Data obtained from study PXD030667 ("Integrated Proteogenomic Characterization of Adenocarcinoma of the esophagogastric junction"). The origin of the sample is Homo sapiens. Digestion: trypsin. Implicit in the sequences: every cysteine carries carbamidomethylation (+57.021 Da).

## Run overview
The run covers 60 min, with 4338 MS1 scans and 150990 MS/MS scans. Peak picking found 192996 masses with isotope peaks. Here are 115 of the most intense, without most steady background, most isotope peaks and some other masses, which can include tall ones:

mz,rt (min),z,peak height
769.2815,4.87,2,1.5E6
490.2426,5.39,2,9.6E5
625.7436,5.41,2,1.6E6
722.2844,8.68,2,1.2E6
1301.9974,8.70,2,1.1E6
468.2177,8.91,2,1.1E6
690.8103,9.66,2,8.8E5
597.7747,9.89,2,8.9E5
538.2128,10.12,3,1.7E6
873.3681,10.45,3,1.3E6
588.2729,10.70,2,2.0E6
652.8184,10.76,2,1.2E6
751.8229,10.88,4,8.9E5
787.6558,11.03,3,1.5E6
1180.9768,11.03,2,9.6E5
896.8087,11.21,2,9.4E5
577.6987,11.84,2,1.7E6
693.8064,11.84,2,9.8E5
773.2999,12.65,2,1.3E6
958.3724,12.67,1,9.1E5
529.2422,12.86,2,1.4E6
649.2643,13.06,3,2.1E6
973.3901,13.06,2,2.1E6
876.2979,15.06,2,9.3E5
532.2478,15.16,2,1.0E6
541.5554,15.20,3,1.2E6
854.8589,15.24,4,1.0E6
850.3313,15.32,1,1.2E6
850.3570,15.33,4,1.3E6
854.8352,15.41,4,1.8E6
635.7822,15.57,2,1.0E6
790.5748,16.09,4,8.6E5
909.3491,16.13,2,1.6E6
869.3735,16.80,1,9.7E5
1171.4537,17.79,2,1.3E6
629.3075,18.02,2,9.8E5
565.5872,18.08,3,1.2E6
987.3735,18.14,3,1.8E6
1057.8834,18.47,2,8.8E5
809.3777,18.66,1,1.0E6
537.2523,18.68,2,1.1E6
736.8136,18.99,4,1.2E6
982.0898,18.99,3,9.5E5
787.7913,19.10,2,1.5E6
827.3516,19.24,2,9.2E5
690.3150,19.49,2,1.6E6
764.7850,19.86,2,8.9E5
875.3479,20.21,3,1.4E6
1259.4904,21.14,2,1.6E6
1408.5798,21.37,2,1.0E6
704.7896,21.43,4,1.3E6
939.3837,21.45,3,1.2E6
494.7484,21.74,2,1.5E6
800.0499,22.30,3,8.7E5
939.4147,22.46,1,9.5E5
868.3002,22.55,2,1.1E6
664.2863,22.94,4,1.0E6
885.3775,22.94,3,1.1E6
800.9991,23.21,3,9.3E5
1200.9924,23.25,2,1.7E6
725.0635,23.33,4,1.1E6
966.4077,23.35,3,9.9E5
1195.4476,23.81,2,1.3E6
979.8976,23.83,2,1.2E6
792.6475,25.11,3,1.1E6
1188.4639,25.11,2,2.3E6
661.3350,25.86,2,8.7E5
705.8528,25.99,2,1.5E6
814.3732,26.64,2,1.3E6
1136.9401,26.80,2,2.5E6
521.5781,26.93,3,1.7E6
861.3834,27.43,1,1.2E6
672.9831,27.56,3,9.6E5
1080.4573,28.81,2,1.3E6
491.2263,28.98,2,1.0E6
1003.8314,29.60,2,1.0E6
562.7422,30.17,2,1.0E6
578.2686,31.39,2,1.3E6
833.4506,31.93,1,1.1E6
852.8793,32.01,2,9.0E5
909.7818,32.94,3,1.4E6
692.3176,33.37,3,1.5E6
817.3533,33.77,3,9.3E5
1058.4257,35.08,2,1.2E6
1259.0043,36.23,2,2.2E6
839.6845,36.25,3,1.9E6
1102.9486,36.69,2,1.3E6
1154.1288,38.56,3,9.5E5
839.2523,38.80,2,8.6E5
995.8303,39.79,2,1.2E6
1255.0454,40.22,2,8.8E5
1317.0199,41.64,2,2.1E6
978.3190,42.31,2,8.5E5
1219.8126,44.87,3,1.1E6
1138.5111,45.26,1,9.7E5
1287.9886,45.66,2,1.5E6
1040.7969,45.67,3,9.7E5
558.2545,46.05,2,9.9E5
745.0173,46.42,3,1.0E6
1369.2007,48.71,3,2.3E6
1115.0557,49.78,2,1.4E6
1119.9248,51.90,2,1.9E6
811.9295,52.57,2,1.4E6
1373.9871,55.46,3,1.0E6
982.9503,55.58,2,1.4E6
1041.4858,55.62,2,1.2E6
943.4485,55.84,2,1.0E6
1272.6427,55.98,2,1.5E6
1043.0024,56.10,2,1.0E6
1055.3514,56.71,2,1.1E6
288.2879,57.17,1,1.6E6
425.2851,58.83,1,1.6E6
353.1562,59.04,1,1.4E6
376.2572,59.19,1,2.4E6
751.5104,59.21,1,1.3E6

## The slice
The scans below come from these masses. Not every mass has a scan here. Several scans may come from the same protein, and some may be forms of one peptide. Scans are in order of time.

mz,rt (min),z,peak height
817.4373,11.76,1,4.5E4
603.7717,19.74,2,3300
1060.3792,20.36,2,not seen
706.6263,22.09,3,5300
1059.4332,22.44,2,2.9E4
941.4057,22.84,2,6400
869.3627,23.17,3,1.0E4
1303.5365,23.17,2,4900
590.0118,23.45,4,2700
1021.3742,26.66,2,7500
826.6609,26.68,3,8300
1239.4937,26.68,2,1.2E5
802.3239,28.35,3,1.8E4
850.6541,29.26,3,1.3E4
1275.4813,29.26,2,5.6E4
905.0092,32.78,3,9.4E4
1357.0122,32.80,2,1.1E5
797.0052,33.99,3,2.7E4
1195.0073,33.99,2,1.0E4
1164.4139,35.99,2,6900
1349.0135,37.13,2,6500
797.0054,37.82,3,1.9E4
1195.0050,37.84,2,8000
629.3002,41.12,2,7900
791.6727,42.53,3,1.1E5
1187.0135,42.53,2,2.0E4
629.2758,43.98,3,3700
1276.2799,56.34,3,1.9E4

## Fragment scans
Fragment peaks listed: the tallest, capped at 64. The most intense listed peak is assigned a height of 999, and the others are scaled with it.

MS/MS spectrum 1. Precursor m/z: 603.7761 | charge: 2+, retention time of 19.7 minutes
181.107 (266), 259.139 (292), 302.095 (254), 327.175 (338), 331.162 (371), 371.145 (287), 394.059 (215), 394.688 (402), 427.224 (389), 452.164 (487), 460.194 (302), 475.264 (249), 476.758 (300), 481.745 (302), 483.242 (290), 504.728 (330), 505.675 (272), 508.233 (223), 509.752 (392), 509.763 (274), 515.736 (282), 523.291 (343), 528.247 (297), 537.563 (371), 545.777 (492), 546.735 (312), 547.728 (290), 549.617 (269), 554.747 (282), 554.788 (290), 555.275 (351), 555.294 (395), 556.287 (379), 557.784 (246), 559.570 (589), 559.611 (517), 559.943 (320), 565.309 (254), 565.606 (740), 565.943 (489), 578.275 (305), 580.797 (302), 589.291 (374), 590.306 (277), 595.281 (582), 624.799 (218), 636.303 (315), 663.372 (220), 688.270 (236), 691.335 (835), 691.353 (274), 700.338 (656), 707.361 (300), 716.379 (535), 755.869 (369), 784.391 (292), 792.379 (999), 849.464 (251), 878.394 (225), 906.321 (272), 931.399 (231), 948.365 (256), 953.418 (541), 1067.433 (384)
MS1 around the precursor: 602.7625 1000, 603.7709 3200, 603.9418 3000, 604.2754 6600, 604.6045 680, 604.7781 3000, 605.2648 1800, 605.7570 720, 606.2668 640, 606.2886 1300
Peptide matches:
- DADLTDTAQTR (confidence 75%)
Peak identities:
| m/z | ion |
|---|---|
| 792.379 | y7+ |
| 691.335 | y6+ |
| 595.281 | precursor-NH3++ |
| 259.139 | y2-NH3+ |
| 302.095 | b3+ |
| 475.264 | y4+ |
| 931.399 | b9+ |

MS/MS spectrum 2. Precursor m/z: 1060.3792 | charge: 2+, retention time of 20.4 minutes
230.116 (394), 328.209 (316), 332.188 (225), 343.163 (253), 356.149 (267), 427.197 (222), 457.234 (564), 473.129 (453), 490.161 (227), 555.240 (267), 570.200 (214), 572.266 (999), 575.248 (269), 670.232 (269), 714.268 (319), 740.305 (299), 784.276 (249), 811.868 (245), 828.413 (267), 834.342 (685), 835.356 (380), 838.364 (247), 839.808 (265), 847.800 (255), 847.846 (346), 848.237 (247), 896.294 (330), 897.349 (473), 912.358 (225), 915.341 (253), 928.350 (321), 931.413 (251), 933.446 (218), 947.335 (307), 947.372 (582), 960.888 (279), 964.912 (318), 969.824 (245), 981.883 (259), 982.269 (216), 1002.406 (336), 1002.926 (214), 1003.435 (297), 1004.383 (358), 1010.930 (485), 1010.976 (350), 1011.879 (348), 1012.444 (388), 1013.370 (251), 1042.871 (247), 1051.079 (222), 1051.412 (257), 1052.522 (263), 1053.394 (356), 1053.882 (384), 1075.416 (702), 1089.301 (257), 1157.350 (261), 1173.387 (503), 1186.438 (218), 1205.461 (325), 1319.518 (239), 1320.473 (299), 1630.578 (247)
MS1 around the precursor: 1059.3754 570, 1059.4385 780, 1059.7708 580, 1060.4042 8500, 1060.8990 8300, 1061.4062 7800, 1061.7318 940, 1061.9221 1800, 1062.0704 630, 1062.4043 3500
Peptide matches:
- TQVQDMDEGS[+79.9663]DDEEEGQK (confidence 99%)
Peak identities:
| m/z | ion |
|---|---|
| 572.266 | b5+ |
| 1075.416 | y10-H3PO4+ |
| 834.342 | y7+ |
| 947.372 | b8+ |
| 457.234 | b4+ |
| 1173.387 | y10+ |
| 230.116 | b2+ |
| 1004.383 | b9+ |
| 896.294 | y15++ |
| 960.888 | y17-H3PO4++ |
| 555.240 | b5-NH3+ |
| 332.188 | y3+ |

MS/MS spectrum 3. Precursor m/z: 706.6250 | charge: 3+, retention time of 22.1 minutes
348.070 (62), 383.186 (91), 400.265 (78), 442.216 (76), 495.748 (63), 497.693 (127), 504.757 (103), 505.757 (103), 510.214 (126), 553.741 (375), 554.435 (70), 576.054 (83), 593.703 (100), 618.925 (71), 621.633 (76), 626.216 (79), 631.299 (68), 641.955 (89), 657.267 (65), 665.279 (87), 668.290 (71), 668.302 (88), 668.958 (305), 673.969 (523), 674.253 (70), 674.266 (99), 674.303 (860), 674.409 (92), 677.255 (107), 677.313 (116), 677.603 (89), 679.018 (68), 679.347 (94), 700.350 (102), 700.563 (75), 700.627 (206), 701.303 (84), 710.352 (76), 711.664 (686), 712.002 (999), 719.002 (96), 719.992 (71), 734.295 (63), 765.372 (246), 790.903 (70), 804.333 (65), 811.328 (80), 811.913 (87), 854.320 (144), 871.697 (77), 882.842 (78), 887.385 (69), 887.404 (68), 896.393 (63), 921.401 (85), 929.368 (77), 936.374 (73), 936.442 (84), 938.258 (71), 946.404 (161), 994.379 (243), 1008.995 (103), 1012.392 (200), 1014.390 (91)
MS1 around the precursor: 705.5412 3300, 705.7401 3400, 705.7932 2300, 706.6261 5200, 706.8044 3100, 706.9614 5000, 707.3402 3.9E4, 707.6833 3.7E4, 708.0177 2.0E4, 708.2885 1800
Peptide matches:
- KNS[+79.9663]TDLDSAPEDPTS[+79.9663]PKR (confidence 50%)
- KNST[+79.9663]DLDSAPEDPTS[+79.9663]PKR (confidence 25%)
- KNS[+79.9663]TDLDSAPEDPT[+79.9663]SPKR (confidence 5%)
Peak identities, assuming the first:
| m/z | ion |
|---|---|
| 674.303 | precursor-H3PO4+++ isotope |
| 673.969 | precursor-H3PO4+++ |
| 553.741 | y9++ |
| 765.372 | y6+ |
| 994.379 | b9-H2O+ |
| 700.627 | precursor-H2O+++ |
| 1012.392 | b9+ |
| 946.404 | y17-H3PO4++ |
| 854.320 | b7+ |
| 497.693 | b9-H2O++ |
| 677.255 | b12++ |
| 504.757 | y9-H3PO4++ |
| 383.186 | y6++ |
| 668.302 | y5+ |
| 626.216 | b5+ |
| 400.265 | y3+ |
| 929.368 | y16-H2O++ |
| 804.333 | y14++ |

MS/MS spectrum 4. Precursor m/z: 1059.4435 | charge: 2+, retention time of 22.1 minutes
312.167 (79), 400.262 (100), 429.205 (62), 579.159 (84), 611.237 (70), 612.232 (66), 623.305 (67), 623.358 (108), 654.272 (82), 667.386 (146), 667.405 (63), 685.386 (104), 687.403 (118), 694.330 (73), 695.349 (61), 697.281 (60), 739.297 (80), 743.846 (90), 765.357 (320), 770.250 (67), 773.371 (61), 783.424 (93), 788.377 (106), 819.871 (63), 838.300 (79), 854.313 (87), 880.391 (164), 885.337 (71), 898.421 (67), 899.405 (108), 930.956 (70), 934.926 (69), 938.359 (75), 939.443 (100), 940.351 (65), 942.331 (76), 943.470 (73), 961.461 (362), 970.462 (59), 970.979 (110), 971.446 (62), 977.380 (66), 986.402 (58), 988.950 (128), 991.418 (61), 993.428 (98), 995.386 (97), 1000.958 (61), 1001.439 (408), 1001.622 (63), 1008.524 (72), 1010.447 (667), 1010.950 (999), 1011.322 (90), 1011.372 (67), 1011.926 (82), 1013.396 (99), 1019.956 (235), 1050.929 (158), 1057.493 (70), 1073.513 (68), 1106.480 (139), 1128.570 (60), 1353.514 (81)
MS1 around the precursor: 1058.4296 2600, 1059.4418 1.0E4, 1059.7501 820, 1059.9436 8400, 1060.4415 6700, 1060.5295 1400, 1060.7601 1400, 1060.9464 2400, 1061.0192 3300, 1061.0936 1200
Peptide matches:
- KNS[+79.9663]TDLDSAPEDPTS[+79.9663]PKR (confidence 40%)
- KNST[+79.9663]DLDSAPEDPTS[+79.9663]PKR (confidence 40%)
- KNSTDLDS[+79.9663]APEDPTS[+79.9663]PKR (confidence 10%)
Peak identities, assuming the first:
| m/z | ion |
|---|---|
| 1010.950 | precursor-H3PO4++ isotope |
| 1010.447 | precursor-H3PO4++ |
| 765.357 | y6+ |
| 880.391 | y7+ |
| 1050.929 | precursor-NH3++ |
| 667.386 | y6-H3PO4+ |
| 1106.480 | y9+ |
| 400.262 | y3+ |
| 995.386 | y17++ |
| 854.313 | b7+ |
| 1353.514 | b12+ |
| 739.297 | b6+ |
| 312.167 | b3-H3PO4+ |
| 938.359 | y16++ |
| 611.237 | b11-NH3++ |
| 991.418 | y8-H2O+ |

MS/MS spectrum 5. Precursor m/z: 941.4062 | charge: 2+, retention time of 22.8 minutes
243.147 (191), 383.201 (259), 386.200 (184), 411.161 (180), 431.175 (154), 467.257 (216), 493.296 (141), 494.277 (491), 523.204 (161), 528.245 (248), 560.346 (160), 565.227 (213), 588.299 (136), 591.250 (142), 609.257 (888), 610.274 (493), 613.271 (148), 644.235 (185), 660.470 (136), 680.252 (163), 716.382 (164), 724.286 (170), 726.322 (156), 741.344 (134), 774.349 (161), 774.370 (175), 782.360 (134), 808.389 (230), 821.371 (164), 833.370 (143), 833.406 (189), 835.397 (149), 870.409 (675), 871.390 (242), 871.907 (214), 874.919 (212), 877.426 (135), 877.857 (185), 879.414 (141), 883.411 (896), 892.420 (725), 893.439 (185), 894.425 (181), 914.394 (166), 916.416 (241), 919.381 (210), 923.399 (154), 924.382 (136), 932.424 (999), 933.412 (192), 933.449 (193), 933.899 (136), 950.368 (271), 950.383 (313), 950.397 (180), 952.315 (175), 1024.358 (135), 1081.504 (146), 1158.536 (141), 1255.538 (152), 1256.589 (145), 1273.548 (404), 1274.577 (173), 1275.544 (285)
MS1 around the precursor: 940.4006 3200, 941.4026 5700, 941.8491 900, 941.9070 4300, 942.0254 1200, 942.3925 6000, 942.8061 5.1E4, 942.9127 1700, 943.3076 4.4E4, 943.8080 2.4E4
Peptide matches:
- KNSTDLDSAPEDPTS[+79.9663]PK (confidence 85%)
Peak identities:
| m/z | ion |
|---|---|
| 932.424 | b9+ |
| 609.257 | y5+ |
| 892.420 | precursor-H3PO4++ |
| 1273.548 | b12+ |
| 950.383 | y8+ |
| 528.245 | b5-H2O+ |
| 243.147 | b2+ |
| 411.161 | y3+ |
| 774.370 | b7+ |
| 724.286 | y6+ |
| 431.175 | int(DLDS) |
| 1255.538 | b12-H2O+ |
| 591.250 | y5-H2O+ |
| 1158.536 | b11+ |

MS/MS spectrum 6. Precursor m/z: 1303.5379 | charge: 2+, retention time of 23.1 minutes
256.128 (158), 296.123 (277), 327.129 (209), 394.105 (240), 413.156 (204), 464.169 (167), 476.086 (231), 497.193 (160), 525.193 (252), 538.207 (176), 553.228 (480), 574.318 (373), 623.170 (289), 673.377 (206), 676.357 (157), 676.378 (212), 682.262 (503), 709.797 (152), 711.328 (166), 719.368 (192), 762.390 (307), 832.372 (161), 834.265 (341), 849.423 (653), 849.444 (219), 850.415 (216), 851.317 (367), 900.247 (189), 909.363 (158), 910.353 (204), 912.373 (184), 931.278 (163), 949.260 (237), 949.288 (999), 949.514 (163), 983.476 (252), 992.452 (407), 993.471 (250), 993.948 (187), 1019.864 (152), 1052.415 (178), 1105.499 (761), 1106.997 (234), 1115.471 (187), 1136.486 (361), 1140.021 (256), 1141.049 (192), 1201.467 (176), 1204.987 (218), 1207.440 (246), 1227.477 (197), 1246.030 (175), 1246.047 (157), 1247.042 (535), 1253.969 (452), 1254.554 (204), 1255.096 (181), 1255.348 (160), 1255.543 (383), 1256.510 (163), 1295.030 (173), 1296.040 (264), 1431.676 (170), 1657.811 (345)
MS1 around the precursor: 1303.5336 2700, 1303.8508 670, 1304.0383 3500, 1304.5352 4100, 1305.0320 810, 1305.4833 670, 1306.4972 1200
Peptide matches:
- DNS[+79.9663]PEPNDPEEPQEVSSTPSDKK (confidence 90%)
Peak identities:
| m/z | ion |
|---|---|
| 949.288 | b8+ |
| 1105.499 | y20++ |
| 849.423 | y8+ |
| 682.262 | int(PNDPEE) |
| 992.452 | y18++ |
| 574.318 | y5+ |
| 851.317 | b8-H3PO4+ |
| 1657.811 | y15+ |
| 834.265 | b7+ |
| 762.390 | y7+ |
| 623.170 | b5+ |
| 1140.021 | y21-H3PO4++ |
| 525.193 | b5-H3PO4+ |
| 327.129 | int(PND) |
| 1254.554 | precursor-H3PO4++ |
| 1246.030 | y22++ |
| 1295.030 | precursor-NH3++ |
| 1431.676 | y13+ |
| 931.278 | b8-H2O+ |

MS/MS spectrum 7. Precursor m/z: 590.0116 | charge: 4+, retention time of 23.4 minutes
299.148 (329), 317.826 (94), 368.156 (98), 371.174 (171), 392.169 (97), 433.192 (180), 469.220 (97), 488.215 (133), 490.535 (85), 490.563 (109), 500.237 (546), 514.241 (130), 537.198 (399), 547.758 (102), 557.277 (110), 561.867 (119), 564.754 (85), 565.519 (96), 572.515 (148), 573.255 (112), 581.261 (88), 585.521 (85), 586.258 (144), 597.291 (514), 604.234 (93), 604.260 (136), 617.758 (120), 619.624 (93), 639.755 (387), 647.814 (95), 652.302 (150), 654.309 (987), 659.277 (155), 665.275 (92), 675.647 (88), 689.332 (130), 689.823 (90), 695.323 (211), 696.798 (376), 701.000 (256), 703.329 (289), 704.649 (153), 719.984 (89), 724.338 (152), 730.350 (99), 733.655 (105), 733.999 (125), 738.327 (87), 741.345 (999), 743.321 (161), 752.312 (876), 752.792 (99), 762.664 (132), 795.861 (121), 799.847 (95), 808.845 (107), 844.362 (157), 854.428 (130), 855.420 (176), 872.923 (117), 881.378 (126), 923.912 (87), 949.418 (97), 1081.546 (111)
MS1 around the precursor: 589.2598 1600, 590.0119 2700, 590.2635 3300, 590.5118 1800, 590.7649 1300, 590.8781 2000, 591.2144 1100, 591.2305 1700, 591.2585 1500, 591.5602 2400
Peptide matches: no peptide assigned

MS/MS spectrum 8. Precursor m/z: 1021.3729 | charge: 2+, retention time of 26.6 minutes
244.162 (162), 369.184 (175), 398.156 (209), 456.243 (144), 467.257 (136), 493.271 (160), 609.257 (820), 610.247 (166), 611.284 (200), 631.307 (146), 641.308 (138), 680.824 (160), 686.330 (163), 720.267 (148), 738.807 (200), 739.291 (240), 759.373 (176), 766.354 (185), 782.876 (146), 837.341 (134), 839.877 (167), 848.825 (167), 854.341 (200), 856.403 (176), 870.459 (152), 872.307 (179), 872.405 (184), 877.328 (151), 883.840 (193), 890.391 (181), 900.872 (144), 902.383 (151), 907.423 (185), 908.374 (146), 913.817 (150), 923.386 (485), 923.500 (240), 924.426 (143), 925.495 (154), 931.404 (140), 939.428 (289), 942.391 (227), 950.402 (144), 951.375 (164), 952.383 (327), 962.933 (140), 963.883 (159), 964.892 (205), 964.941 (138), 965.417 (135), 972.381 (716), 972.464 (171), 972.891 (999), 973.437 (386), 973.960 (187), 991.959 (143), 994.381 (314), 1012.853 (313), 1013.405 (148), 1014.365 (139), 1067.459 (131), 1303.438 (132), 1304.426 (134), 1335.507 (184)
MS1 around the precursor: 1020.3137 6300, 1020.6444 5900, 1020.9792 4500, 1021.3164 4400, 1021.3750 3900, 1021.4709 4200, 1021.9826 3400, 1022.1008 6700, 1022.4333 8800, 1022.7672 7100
Peptide matches: unknown

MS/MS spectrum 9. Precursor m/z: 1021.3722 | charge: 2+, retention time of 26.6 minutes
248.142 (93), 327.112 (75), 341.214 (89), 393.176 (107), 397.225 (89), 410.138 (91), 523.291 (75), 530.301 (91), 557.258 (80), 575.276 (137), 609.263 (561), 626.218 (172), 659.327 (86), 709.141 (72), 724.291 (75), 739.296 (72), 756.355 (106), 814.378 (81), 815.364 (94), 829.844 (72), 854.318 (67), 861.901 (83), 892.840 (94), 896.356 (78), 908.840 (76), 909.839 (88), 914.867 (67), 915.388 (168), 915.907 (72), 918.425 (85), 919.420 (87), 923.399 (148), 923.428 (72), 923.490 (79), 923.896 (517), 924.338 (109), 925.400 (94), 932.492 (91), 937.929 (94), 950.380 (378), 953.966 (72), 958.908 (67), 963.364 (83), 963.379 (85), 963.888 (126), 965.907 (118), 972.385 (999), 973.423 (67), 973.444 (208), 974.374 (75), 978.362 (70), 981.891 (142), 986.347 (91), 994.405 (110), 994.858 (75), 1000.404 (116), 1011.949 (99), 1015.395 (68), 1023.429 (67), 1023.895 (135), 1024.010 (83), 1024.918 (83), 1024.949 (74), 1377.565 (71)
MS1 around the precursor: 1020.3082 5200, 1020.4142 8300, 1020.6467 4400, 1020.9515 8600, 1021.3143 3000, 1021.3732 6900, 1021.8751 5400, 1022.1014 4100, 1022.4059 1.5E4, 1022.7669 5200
Peptide matches:
- KNS[+79.9663]TDLDS[+79.9663]APEDPTS[+79.9663]PK (confidence 25%)
- KNST[+79.9663]DLDS[+79.9663]APEDPTS[+79.9663]PK (confidence 10%)
- KNS[+79.9663]TDLDS[+79.9663]APEDPT[+79.9663]SPK (confidence 5%)
Peak identities, assuming the first:
| m/z | ion |
|---|---|
| 972.385 | precursor-H3PO4++ |
| 609.263 | y5+ |
| 950.380 | y8+ |
| 626.218 | b5+ |
| 994.405 | b9-H3PO4+ |
| 756.355 | b7-H3PO4+ |
| 410.138 | b3+ |
| 724.291 | y6+ |
| 739.296 | b6+ |
| 923.428 | y9-H3PO4+ |
| 854.318 | b7+ |

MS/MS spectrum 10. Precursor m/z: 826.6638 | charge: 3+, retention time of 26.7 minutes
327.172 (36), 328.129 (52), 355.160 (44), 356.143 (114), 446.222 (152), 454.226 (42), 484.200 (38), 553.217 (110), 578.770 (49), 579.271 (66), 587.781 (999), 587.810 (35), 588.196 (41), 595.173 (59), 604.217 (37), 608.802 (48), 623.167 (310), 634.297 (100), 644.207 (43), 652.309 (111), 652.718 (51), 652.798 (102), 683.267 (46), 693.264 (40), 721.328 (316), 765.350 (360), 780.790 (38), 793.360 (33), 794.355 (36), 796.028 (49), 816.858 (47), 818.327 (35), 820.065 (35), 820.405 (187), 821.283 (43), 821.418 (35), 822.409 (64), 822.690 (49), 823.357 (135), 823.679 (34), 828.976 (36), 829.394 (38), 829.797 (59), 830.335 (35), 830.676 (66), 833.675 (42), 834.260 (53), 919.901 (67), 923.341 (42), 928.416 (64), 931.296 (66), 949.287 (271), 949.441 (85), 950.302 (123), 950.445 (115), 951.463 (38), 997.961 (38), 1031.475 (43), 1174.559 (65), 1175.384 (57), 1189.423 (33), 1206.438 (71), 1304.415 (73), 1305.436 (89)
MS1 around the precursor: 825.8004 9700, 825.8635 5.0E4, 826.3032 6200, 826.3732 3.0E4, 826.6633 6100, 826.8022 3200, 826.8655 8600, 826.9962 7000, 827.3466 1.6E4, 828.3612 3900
Against scan 6, the neutral mass is about 128.09 Da lighter. Recurring here: that scan's b5+, b7+ and b8+. Shifted by that mass, divided by the ion's charge: that scan's y5+ to 446.222 (y4+ here), y7+ to 634.297 (y6+ here), y8+ to 721.328 (y7+ here), y18++ to 928.416 (y17++ here).
Peptide matches:
- DNS[+79.9663]PEPNDPEEPQEVSSTPSDK (confidence 90%)
Peak identities:
| m/z | ion |
|---|---|
| 587.781 | y11++ |
| 765.350 | y14++ |
| 721.328 | y7+ |
| 623.167 | b5+ |
| 949.287 | b8+ |
| 820.405 | y8+ |
| 446.222 | y4+ |
| 356.143 | int(PEE) |
| 652.309 | y12++ |
| 634.297 | y6+ |
| 949.441 | y9+ |
| 1304.415 | b11+ |
| 1206.438 | b11-H3PO4+ |
| 919.901 | y17-NH3++ |
| 579.271 | y11-NH3++ |
| 1174.559 | y11+ |
| 928.416 | y17++ |
| 595.173 | a5+ |
| 1175.384 | b10+ |
| 834.260 | b7+ |
| 578.770 | y11-H2O++ |
| 355.160 | int(EPQ) |
| 454.226 | int(PQEV) |
| 484.200 | int(EEPQ) |

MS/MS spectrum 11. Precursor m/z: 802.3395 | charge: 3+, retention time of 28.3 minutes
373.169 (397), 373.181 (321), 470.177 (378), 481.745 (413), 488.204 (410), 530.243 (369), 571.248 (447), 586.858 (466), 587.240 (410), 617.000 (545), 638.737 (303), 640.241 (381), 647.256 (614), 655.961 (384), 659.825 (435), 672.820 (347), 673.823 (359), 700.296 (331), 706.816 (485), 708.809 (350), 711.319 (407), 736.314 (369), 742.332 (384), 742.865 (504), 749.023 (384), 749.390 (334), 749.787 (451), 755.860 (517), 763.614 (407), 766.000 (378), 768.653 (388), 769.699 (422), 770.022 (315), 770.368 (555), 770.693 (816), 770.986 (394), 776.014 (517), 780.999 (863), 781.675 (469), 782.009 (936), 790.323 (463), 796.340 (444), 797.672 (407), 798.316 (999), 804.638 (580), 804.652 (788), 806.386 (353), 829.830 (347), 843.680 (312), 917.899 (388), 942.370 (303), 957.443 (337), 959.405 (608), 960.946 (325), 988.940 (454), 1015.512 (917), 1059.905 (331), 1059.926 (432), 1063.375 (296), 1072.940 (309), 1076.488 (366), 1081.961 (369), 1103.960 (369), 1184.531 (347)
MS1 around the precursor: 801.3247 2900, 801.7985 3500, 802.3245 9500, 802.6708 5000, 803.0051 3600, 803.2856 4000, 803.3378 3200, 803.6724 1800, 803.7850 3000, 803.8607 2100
Peptide matches:
- DKEDPQEM[+15.9949]PHS[+79.9663]PLGSM[+15.9949]PEIR (confidence 60%)
Peak identities:
| m/z | ion |
|---|---|
| 1015.512 | y9+ |
| 780.999 | precursor-CH4SO+++ |
| 959.405 | y16++ |
| 796.340 | precursor-H2O+++ |
| 659.825 | y12-H3PO4++ |
| 488.204 | b4+ |
| 373.169 | b3+ |
| 470.177 | b4-H2O+ |
| 708.809 | y12++ |
| 700.296 | y12-NH3++ |
| 1072.940 | y18-NH3++ |

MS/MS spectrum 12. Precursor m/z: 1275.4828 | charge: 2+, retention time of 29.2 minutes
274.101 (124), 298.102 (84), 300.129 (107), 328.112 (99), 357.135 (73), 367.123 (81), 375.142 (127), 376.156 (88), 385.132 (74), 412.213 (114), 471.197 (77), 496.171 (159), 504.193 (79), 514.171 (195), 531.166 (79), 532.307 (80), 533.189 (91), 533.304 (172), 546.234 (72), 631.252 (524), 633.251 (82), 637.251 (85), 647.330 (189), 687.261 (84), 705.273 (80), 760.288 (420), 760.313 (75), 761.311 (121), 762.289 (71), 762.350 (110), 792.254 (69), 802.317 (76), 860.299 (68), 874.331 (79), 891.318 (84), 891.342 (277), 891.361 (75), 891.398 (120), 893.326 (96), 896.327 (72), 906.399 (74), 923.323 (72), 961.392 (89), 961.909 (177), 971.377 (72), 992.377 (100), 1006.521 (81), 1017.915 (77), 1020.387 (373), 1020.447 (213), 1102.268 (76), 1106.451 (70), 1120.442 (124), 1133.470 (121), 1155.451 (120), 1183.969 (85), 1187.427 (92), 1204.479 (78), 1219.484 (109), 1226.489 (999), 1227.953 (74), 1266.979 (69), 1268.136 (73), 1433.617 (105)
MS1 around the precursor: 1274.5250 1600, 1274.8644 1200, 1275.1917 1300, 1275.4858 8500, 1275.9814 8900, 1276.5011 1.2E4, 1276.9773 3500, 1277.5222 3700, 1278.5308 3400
Peptide matches:
- GESEEVEMEVES[+79.9663]DEEDDKQEK (confidence 99%)
Peak identities:
| m/z | ion |
|---|---|
| 1226.489 | precursor-H3PO4++ |
| 631.252 | b6+ |
| 760.288 | b7+ |
| 1020.387 | b9+ |
| 891.342 | b8+ |
| 1020.447 | y8+ |
| 514.171 | b5-H2O+ |
| 647.330 | y5+ |
| 274.101 | b3+ |
| 1133.470 | y19-H3PO4++ |
| 891.398 | y7+ |
| 762.350 | y6+ |
| 992.377 | a9+ |
| 532.307 | y4+ |
| 1204.479 | y10-H3PO4+ |
| 385.132 | b4-H2O+ |
| 1266.979 | precursor-NH3++ |

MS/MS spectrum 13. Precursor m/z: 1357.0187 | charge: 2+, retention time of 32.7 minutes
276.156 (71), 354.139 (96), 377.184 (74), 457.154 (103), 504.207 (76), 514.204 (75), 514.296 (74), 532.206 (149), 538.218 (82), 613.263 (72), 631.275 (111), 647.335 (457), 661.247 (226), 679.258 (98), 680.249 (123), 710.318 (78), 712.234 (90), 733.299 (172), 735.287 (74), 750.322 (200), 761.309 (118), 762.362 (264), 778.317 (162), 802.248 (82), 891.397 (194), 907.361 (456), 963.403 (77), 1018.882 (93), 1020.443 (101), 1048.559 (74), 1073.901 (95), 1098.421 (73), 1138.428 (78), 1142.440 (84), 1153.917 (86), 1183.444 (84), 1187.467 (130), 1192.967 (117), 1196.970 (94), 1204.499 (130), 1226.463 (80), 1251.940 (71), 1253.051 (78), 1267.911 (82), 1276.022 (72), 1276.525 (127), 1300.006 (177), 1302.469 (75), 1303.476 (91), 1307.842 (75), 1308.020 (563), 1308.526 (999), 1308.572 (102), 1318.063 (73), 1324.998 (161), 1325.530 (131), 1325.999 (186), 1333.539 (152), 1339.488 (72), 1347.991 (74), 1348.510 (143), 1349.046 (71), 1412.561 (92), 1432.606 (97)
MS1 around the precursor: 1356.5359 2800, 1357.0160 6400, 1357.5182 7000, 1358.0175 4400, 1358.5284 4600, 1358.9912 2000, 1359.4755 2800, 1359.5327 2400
Against scan 12, this peptide measures about 163.07 Da heavier. Recurring here: that scan's y5+, y6+, y7+ and y8+. Shifted by that mass: that scan's b9+ to 1183.444 (b10+ here).
Peptide matches:
- FGESEEVEM[+15.9949]EVES[+79.9663]DEEDDKQEK (confidence 99%)
Peak identities:
| m/z | ion |
|---|---|
| 1308.526 | precursor-H3PO4++ isotope |
| 1308.020 | precursor-H3PO4++ |
| 647.335 | y5+ |
| 907.361 | b8+ |
| 762.362 | y6+ |
| 661.247 | b6-H2O+ |
| 891.397 | y7+ |
| 778.317 | b7+ |
| 1333.539 | y11-H3PO4+ |
| 532.206 | b5-H2O+ |
| 1348.510 | precursor-NH3++ |
| 1204.499 | y10-H3PO4+ |
| 1020.443 | y8+ |
| 679.258 | b6+ |
| 1432.606 | y12-H3PO4+ |
| 1073.901 | y17-NH3++ |
| 1303.476 | y10+ isotope |
| 1183.444 | b10+ |
| 1138.428 | y18-NH3++ |
| 1302.469 | y10+ |
| 1347.991 | precursor-H2O++ |
| 514.296 | y4-H2O+ |
| 276.156 | y2+ |

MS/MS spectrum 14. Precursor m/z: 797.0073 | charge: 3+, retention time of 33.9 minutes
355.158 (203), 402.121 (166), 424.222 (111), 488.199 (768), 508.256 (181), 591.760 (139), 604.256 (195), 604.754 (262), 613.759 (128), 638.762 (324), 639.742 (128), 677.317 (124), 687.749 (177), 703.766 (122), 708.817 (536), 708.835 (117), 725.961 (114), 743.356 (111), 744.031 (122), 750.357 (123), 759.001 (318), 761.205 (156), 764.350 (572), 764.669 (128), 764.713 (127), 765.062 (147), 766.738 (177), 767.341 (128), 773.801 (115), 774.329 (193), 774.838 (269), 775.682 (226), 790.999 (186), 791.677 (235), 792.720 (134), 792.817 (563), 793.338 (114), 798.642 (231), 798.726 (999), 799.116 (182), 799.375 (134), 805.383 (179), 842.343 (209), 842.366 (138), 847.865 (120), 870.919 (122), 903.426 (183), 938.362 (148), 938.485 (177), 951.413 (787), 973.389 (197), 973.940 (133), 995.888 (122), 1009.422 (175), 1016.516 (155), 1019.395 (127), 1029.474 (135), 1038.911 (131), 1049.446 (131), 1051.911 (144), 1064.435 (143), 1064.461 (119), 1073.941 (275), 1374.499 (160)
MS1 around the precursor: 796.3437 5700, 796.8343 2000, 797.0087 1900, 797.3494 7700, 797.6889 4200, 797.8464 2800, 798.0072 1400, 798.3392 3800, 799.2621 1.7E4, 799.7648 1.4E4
Peptide matches:
- DKEDPQEMPHS[+79.9663]PLGSM[+15.9949]PEIR (confidence 90%)
Peak identities:
| m/z | ion |
|---|---|
| 951.413 | y16++ |
| 488.199 | b4+ |
| 764.350 | precursor-H3PO4+++ |
| 792.817 | b13++ |
| 708.817 | y12++ |
| 638.762 | b11-H3PO4++ |
| 774.838 | y13++ isotope |
| 604.754 | b10++ isotope |
| 842.343 | b7+ |
| 355.158 | b3-H2O+ |
| 973.389 | b8+ |
| 604.256 | b10++ |
| 774.329 | y13++ |
| 790.999 | precursor-H2O+++ |
| 508.256 | y9++ |
| 805.383 | y7+ |
| 687.749 | b11++ |
| 1374.499 | b11+ |
| 938.362 | b16++ |
| 1064.435 | y18-H2O++ |
| 591.760 | y10++ |

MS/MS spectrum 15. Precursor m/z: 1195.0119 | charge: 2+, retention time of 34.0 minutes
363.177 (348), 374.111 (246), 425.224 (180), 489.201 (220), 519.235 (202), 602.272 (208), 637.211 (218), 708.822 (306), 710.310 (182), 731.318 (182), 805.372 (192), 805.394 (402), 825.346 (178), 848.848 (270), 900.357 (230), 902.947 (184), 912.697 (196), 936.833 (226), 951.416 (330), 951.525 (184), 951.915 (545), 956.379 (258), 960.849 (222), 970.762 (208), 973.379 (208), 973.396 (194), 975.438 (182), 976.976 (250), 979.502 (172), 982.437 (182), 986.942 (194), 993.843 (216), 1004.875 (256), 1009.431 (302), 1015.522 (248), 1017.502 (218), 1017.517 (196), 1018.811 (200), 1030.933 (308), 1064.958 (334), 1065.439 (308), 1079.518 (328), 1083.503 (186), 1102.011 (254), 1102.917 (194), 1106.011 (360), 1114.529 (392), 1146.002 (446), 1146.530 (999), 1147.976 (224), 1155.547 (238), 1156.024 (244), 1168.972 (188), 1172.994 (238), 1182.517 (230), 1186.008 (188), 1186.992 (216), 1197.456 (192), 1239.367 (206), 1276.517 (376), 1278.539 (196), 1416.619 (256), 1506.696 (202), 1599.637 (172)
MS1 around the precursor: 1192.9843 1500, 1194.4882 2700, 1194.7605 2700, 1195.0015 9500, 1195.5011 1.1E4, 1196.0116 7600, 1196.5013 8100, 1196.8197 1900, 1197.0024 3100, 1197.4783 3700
The same neutral mass as scan 14, at another charge and at about the same time. Shared peaks include scan 14's b8+, y7+, y12++ and y16++.
Peptide matches:
- DKEDPQEMPHS[+79.9663]PLGSM[+15.9949]PEIR (confidence 90%)
Peak identities:
| m/z | ion |
|---|---|
| 951.915 | y16++ isotope |
| 805.394 | y7+ |
| 1276.517 | b11-H3PO4+ |
| 1064.958 | y18-NH3++ |
| 951.416 | y16++ |
| 708.822 | y12++ |
| 956.379 | b8-NH3+ |
| 1416.619 | y12+ |
| 1015.522 | y9+ |
| 1182.517 | y10+ |
| 973.396 | b8+ |
| 1186.008 | precursor-H2O++ |
| 951.525 | y9-CH4SO+ |

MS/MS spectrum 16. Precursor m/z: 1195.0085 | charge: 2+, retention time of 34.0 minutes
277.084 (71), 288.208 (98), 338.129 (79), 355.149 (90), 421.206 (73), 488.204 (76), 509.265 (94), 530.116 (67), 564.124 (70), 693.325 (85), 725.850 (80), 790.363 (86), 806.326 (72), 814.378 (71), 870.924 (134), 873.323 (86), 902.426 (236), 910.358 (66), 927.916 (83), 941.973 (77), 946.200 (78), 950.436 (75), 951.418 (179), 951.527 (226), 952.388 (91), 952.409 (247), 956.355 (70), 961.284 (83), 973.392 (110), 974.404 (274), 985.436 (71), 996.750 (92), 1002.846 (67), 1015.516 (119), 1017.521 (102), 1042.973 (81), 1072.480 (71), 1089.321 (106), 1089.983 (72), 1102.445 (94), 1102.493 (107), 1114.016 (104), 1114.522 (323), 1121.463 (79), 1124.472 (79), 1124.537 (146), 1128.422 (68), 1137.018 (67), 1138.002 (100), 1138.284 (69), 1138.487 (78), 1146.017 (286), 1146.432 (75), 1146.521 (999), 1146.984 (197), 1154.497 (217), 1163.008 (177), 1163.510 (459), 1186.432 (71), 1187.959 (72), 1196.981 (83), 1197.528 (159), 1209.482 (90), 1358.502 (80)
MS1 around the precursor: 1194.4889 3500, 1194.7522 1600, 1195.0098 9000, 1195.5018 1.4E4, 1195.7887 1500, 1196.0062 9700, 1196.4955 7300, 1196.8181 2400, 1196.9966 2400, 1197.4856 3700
The same neutral mass as scan 14, in a different charge state and at about the same time. The peaks in common include scan 14's b4+, b8+ and y16++.
Peptide matches:
- DKEDPQEMPHS[+79.9663]PLGSM[+15.9949]PEIR (confidence 60%)
Peak identities:
| m/z | ion |
|---|---|
| 1163.510 | precursor-CH4SO++ isotope |
| 1146.017 | precursor-H3PO4++ |
| 902.426 | y16-H3PO4++ |
| 951.527 | y9-CH4SO+ |
| 951.418 | y16++ |
| 1163.008 | precursor-CH4SO++ |
| 1015.516 | y9+ |
| 973.392 | b8+ |
| 288.208 | y2+ |
| 488.204 | b4+ |
| 956.355 | b8-NH3+ |

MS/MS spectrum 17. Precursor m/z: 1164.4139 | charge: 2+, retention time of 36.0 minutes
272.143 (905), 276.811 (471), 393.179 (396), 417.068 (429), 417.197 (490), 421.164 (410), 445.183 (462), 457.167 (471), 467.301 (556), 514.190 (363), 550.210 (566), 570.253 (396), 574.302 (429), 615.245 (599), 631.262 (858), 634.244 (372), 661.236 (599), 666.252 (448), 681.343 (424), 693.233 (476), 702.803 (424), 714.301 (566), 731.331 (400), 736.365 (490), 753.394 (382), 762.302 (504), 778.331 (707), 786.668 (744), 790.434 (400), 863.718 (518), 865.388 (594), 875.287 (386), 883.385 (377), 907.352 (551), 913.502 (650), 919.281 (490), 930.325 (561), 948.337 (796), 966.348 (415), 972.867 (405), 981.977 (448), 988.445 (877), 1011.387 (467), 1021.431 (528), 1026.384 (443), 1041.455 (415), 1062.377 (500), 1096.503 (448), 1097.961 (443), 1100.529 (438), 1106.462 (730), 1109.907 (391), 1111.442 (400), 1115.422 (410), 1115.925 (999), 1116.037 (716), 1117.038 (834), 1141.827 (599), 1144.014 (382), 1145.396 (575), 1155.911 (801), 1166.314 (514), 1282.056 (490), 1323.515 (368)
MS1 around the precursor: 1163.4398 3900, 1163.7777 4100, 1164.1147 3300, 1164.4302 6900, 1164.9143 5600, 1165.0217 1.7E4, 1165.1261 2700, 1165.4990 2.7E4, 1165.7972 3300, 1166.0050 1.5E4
Peptide matches:
- FGESEEVEM[+15.9949]EVES[+79.9663]DEEDDK (confidence 85%)
Peak identities:
| m/z | ion |
|---|---|
| 1115.925 | precursor-H3PO4++ isotope |
| 1155.911 | precursor-NH3++ |
| 948.337 | y8-H3PO4+ |
| 778.331 | b7+ |
| 661.236 | b6-H2O+ |
| 1145.396 | y9+ |
| 550.210 | b5+ |
| 907.352 | b8+ |
| 1062.377 | y17++ |
| 421.164 | b4+ |
| 1115.422 | precursor-H3PO4++ |
| 393.179 | a4+ |
| 1323.515 | y11-H3PO4+ |

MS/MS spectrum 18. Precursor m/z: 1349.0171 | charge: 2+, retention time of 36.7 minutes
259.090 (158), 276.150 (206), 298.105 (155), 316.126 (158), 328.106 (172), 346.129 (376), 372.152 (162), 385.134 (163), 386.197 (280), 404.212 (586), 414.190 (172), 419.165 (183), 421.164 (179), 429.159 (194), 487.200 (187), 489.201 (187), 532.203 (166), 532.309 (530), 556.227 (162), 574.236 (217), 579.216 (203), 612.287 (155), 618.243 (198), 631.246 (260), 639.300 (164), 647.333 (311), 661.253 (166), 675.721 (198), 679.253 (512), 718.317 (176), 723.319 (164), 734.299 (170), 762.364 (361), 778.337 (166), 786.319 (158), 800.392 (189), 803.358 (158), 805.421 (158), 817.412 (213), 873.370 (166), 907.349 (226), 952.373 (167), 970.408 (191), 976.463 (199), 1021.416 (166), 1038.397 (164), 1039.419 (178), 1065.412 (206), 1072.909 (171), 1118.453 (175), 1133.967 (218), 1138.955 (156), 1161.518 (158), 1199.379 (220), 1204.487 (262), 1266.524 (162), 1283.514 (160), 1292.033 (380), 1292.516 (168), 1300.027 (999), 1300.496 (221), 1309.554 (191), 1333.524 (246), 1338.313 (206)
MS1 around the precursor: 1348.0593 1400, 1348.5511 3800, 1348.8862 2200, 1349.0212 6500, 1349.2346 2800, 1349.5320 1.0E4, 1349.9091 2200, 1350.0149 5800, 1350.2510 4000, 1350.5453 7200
Relative to scan 13, the neutral mass is about 16.00 Da lighter. Recurring here: that scan's b6+, y2+, y5+ and y6+.
Peptide matches:
- FGESEEVEMEVES[+79.9663]DEEDDKQEK (confidence 99%)
Peak identities:
| m/z | ion |
|---|---|
| 1300.027 | precursor-H3PO4++ |
| 404.212 | y3+ |
| 532.309 | y4+ |
| 679.253 | b6+ |
| 762.364 | y6+ |
| 647.333 | y5+ |
| 386.197 | y3-H2O+ |
| 1204.487 | y10-H3PO4+ |
| 1333.524 | y11-H3PO4+ |
| 276.150 | y2+ |
| 1065.412 | y17-H2O++ |
| 487.200 | int(EEVE) |
| 489.201 | int(EVEM) |
| 421.164 | b4+ |
| 1118.453 | y9-NH3+ |
| 532.203 | b5-H2O+ |
| 661.253 | b6-H2O+ |
| 778.337 | b7+ |
| 1038.397 | b9+ |
| 1266.524 | b11+ |
| 259.090 | int(EE) |
| 316.126 | b3-H2O+ |
| 1138.955 | y18++ |

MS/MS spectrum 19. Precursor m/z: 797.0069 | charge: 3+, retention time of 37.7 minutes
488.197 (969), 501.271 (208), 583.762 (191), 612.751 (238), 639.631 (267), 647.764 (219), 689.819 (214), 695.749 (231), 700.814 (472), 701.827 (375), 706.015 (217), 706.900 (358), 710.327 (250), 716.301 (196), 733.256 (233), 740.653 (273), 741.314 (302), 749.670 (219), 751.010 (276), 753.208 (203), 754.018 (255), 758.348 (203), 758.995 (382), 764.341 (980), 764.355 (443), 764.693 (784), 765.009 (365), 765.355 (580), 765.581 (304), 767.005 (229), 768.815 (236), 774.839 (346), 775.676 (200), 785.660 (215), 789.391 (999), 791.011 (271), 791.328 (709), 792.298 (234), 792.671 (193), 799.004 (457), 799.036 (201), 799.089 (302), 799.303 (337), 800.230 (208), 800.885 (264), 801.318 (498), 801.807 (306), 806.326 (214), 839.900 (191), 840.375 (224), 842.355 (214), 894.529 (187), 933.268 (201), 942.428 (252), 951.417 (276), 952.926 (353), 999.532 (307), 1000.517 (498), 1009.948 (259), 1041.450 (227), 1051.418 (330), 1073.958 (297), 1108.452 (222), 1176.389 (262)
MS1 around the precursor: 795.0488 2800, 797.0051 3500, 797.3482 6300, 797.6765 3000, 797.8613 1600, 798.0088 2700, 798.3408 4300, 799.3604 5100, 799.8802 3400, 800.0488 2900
The same precursor as scan 14, but 4 min later. A modification may sit on another residue here, which would move the fragments between the two sites. Recurring here: scan 14's b4+, b7+ and y16++.
Peptide matches:
- DKEDPQEM[+15.9949]PHS[+79.9663]PLGSMPEIR (confidence 90%)
Peak identities:
| m/z | ion |
|---|---|
| 789.391 | y7+ |
| 488.197 | b4+ |
| 764.693 | precursor-H3PO4+++ isotope |
| 791.328 | precursor-NH3+++ |
| 700.814 | y12++ |
| 764.355 | precursor-H3PO4+++ |
| 1051.418 | b18++ |
| 999.532 | y9+ |
| 951.417 | y16++ |
| 791.011 | precursor-H2O+++ |
| 942.428 | y16-H2O++ |
| 792.298 | b13-NH3++ |
| 695.749 | b11++ |
| 842.355 | b7+ |
| 775.676 | precursor-CH4SO+++ |
| 583.762 | y10++ |

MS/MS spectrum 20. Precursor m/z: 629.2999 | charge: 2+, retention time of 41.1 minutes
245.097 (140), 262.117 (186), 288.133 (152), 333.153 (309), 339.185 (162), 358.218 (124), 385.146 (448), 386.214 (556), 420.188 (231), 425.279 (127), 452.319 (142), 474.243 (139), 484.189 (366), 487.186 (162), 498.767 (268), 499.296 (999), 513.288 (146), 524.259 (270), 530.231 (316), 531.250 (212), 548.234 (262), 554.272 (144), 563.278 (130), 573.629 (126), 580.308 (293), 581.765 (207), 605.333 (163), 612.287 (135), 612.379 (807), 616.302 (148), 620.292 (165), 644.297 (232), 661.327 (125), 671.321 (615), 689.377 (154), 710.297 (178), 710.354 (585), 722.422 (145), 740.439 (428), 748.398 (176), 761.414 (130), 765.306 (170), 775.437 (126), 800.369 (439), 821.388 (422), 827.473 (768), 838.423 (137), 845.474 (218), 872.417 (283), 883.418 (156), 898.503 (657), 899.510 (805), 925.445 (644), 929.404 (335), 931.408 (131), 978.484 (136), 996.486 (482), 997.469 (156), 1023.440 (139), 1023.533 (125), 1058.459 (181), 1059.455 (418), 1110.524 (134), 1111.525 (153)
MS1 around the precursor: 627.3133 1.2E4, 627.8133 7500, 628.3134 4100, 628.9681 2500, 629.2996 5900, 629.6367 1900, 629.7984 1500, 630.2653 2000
Peptide matches:
- FNASQLIT[+79.9663]QR (confidence 99%)
Peak identities:
| m/z | ion |
|---|---|
| 499.296 | y4-H3PO4+ |
| 612.379 | y5-H3PO4+ |
| 827.473 | y7-H3PO4+ |
| 898.503 | y8-H3PO4+ |
| 925.445 | y7+ |
| 710.354 | y5+ |
| 386.214 | y3-H3PO4+ |
| 996.486 | y8+ |
| 740.439 | y6-H3PO4+ |
| 821.388 | y6-NH3+ |
| 484.189 | y3+ |
| 530.231 | b5-H2O+ |
| 333.153 | b3+ |
| 580.308 | precursor-H3PO4++ |
| 644.297 | b6-NH3+ |
| 420.188 | b4+ |
| 262.117 | b2+ |
| 620.292 | precursor-H2O++ |
| 1111.525 | y9+ isotope |
| 838.423 | y6+ |
| 1110.524 | y9+ |
| 661.327 | b6+ |

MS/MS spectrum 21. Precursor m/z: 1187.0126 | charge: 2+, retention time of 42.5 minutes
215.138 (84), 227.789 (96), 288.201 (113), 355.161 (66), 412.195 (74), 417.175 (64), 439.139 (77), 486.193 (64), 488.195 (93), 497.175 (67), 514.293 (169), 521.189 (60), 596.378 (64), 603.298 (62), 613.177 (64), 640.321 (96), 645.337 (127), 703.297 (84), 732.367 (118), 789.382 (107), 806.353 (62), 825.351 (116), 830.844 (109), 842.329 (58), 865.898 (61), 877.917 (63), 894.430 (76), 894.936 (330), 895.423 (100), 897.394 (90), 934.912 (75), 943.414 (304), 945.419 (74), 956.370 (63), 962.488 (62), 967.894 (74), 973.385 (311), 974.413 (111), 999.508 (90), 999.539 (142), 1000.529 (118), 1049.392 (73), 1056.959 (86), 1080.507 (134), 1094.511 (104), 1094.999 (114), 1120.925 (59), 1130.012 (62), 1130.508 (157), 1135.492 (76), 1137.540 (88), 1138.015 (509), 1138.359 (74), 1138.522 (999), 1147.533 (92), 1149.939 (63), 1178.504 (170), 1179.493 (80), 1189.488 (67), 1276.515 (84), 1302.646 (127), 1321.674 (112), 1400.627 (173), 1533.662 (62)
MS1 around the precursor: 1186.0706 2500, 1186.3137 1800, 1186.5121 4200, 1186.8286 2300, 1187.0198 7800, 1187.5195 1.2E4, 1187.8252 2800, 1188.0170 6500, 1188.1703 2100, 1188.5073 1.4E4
Against scan 19, the neutral mass is about 15.99 Da lighter. Shared peaks include scan 19's b4+ and y7+. Shifted by that mass, divided by the ion's charge: that scan's y16++ to 943.414.
Peptide matches:
- DKEDPQEMPHS[+79.9663]PLGSMPEIR (confidence 99%)
Peak identities:
| m/z | ion |
|---|---|
| 1138.522 | precursor-H3PO4++ isotope |
| 1138.015 | precursor-H3PO4++ |
| 973.385 | b8+ |
| 943.414 | y16++ |
| 1400.627 | y12+ |
| 1178.504 | precursor-NH3++ |
| 514.293 | y4+ |
| 1080.507 | y19-H3PO4++ |
| 645.337 | y5+ |
| 1302.646 | y12-H3PO4+ |
| 732.367 | y6+ |
| 288.201 | y2+ |
| 789.382 | y7+ |
| 488.195 | b4+ |
| 1276.515 | b11-H3PO4+ |
| 894.430 | y16-H3PO4++ |
| 934.912 | y16-NH3++ |
| 1189.488 | b10-H2O+ |
| 355.161 | b3-H2O+ |
| 956.370 | b8-NH3+ |
| 603.298 | y11-H3PO4++ |

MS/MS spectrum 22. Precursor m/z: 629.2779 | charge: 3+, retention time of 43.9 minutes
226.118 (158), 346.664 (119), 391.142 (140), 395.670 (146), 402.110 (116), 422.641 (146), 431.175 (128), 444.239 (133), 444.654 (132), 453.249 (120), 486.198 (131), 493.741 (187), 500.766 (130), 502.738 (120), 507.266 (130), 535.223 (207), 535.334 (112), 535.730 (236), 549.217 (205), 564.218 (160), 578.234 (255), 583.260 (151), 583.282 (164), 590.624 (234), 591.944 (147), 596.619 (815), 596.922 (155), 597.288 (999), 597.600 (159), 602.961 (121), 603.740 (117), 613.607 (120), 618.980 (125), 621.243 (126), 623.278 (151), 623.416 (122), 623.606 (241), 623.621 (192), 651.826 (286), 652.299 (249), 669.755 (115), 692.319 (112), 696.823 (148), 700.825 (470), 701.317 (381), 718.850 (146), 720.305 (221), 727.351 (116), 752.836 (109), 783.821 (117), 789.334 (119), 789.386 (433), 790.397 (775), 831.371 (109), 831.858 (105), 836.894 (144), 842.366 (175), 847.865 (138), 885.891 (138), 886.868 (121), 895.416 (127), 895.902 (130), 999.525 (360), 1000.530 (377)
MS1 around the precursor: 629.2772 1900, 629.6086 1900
Relative to scan 19, this peptide measures about 503.19 Da lighter. Recurring here: that scan's y7+, y9+ and y12++.
Peptide matches:
- PQEMPHS[+79.9663]PLGSMPEIR (confidence 55%)
Peak identities:
| m/z | ion |
|---|---|
| 596.619 | precursor-H3PO4+++ |
| 700.825 | y12++ |
| 789.386 | y7+ |
| 1000.530 | y9+ isotope |
| 999.525 | y9+ |
| 651.826 | y12-H3PO4++ |
| 652.299 | y11++ |
| 623.606 | precursor-NH3+++ |
| 720.305 | b6+ |
| 549.217 | b9++ |
| 226.118 | b2+ |
| 583.260 | b5+ |
| 623.278 | precursor-H2O+++ |
| 847.865 | b15-NH3++ |
| 885.891 | y15-H2O++ |
| 486.198 | b4+ |
| 621.243 | b11++ |
| 789.334 | b7-H3PO4+ |
| 692.319 | y12-NH3++ |

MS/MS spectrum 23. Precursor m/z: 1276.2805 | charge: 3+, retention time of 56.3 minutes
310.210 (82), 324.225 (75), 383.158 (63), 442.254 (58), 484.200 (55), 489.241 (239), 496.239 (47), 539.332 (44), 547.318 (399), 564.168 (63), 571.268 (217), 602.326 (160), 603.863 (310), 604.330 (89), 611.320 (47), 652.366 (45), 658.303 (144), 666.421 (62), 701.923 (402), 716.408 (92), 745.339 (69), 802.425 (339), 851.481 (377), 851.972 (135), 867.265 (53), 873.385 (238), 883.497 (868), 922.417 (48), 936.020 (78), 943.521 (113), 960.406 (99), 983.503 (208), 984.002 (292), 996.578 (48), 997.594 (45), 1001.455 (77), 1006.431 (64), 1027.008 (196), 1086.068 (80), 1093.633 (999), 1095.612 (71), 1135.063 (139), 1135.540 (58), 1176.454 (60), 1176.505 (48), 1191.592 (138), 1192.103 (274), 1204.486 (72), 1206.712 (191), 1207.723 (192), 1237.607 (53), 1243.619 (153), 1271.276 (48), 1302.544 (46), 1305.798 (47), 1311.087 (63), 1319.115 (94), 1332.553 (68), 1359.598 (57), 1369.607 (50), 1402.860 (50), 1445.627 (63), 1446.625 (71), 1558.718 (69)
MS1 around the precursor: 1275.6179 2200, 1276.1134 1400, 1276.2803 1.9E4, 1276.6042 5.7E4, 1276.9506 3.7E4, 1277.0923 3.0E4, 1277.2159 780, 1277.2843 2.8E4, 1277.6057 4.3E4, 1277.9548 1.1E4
Peptide matches:
- VSEPGTSSQQSDEILSES[+79.9663]PSPSDPVLPLPALIQEGR (confidence 55%)
- VSEPGTSSQQSDEILSESPS[+79.9663]PSDPVLPLPALIQEGR (confidence 35%)
Peak identities, assuming the first:
| m/z | ion |
|---|---|
| 1093.633 | y10+ |
| 883.497 | y8+ |
| 701.923 | y13++ |
| 547.318 | y10++ |
| 851.481 | y16++ |
| 603.863 | y11++ |
| 1192.103 | y22++ isotope |
| 489.241 | y4+ |
| 873.385 | b9+ |
| 571.268 | b6+ |
| 1027.008 | y19++ |
| 1207.723 | y11+ isotope |
| 1206.712 | y11+ |
| 602.326 | y5+ |
| 1243.619 | precursor-H3PO4+++ |
| 658.303 | b7+ |
| 1135.063 | y21++ |
| 1191.592 | y22++ |
| 943.521 | y18++ |
| 310.210 | int(PVL) |
| 1086.068 | y21-H3PO4++ |
| 1001.455 | b10+ |
| 324.225 | int(LPL) |
| 1446.625 | b14+ isotope |
| 1558.718 | b15+ |
| 745.339 | b8+ |
| 1332.553 | b13+ |
| 1445.627 | b14+ |
| 442.254 | y8++ |
| 484.200 | int(PSPSD) |
| 1402.860 | y13+ |
| 996.578 | y9+ |
| 1305.798 | y12+ |
| 496.239 | int(PSDPV) |
| 652.366 | int(PALIQE) |

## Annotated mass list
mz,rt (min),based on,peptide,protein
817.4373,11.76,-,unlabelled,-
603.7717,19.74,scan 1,DADLTDTAQTR (uncertain),"GFUS, if the peptide is right"
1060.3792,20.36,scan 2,TQVQDMDEGS[+79.9663]DDEEEGQK,SF3A1
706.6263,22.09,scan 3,KNS[+79.9663]TDLDSAPEDPTS[+79.9663]PKR (site uncertain),CIC
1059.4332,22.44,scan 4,KNS[+79.9663]TDLDSAPEDPTS[+79.9663]PKR (site uncertain),CIC
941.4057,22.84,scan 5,KNSTDLDSAPEDPTS[+79.9663]PK,CIC
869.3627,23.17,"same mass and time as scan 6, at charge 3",DNS[+79.9663]PEPNDPEEPQEVSSTPSDKK,SP110
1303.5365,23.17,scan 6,DNS[+79.9663]PEPNDPEEPQEVSSTPSDKK,SP110
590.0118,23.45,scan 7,unlabelled,-
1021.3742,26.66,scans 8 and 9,KNS[+79.9663]TDLDS[+79.9663]APEDPTS[+79.9663]PK (only a guess),"CIC, if the peptide is right"
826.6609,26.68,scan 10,DNS[+79.9663]PEPNDPEEPQEVSSTPSDK,SP110
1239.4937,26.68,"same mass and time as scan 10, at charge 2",DNS[+79.9663]PEPNDPEEPQEVSSTPSDK,SP110
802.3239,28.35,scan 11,DKEDPQEM[+15.9949]PHS[+79.9663]PLGSM[+15.9949]PEIR (uncertain),"SP110, if the peptide is right"
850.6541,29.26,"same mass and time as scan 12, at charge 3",GESEEVEMEVES[+79.9663]DEEDDKQEK,SF3A1
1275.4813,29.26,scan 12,GESEEVEMEVES[+79.9663]DEEDDKQEK,SF3A1
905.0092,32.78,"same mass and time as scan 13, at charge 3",FGESEEVEM[+15.9949]EVES[+79.9663]DEEDDKQEK,SF3A1
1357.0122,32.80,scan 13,FGESEEVEM[+15.9949]EVES[+79.9663]DEEDDKQEK,SF3A1
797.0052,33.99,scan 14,DKEDPQEMPHS[+79.9663]PLGSM[+15.9949]PEIR,SP110
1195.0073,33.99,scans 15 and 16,DKEDPQEMPHS[+79.9663]PLGSM[+15.9949]PEIR,SP110
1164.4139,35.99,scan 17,FGESEEVEM[+15.9949]EVES[+79.9663]DEEDDK,SF3A1
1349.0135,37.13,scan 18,FGESEEVEMEVES[+79.9663]DEEDDKQEK,SF3A1
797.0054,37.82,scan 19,DKEDPQEM[+15.9949]PHS[+79.9663]PLGSMPEIR,SP110
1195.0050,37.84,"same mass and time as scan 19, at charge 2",DKEDPQEM[+15.9949]PHS[+79.9663]PLGSMPEIR,SP110
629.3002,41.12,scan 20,FNASQLIT[+79.9663]QR,PHB2
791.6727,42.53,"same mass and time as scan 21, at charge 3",DKEDPQEMPHS[+79.9663]PLGSMPEIR,SP110
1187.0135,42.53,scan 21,DKEDPQEMPHS[+79.9663]PLGSMPEIR,SP110
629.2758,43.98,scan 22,PQEMPHS[+79.9663]PLGSMPEIR (uncertain),"SP110, if the peptide is right"
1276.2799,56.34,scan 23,VSEPGTSSQQSDEILSES[+79.9663]PSPSDPVLPLPALIQEGR (site uncertain),SP110

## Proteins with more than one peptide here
- Scans 2, 12, 13, 17 and 18: 4 peptides of Splicing factor 3A subunit 1 (SF3A1, Q15459). These scans cover residues 317-338 and 350-367 of its 793 residues.
- Scans 3, 4 and 5: 2 peptides of Protein capicua homolog (CIC, Q96RK0). These scans cover residues 2304-2321 of its 2517 residues. Scan 9 may belong here too.
- Scans 6, 10, 14, 15, 19, 21 and 23: 4 peptides of Sp110 nuclear body protein (SP110, Q9HB58). These scans cover residues 156-191 and 234-276 of its 689 residues. Scans 11, 16 and 22 may belong here too.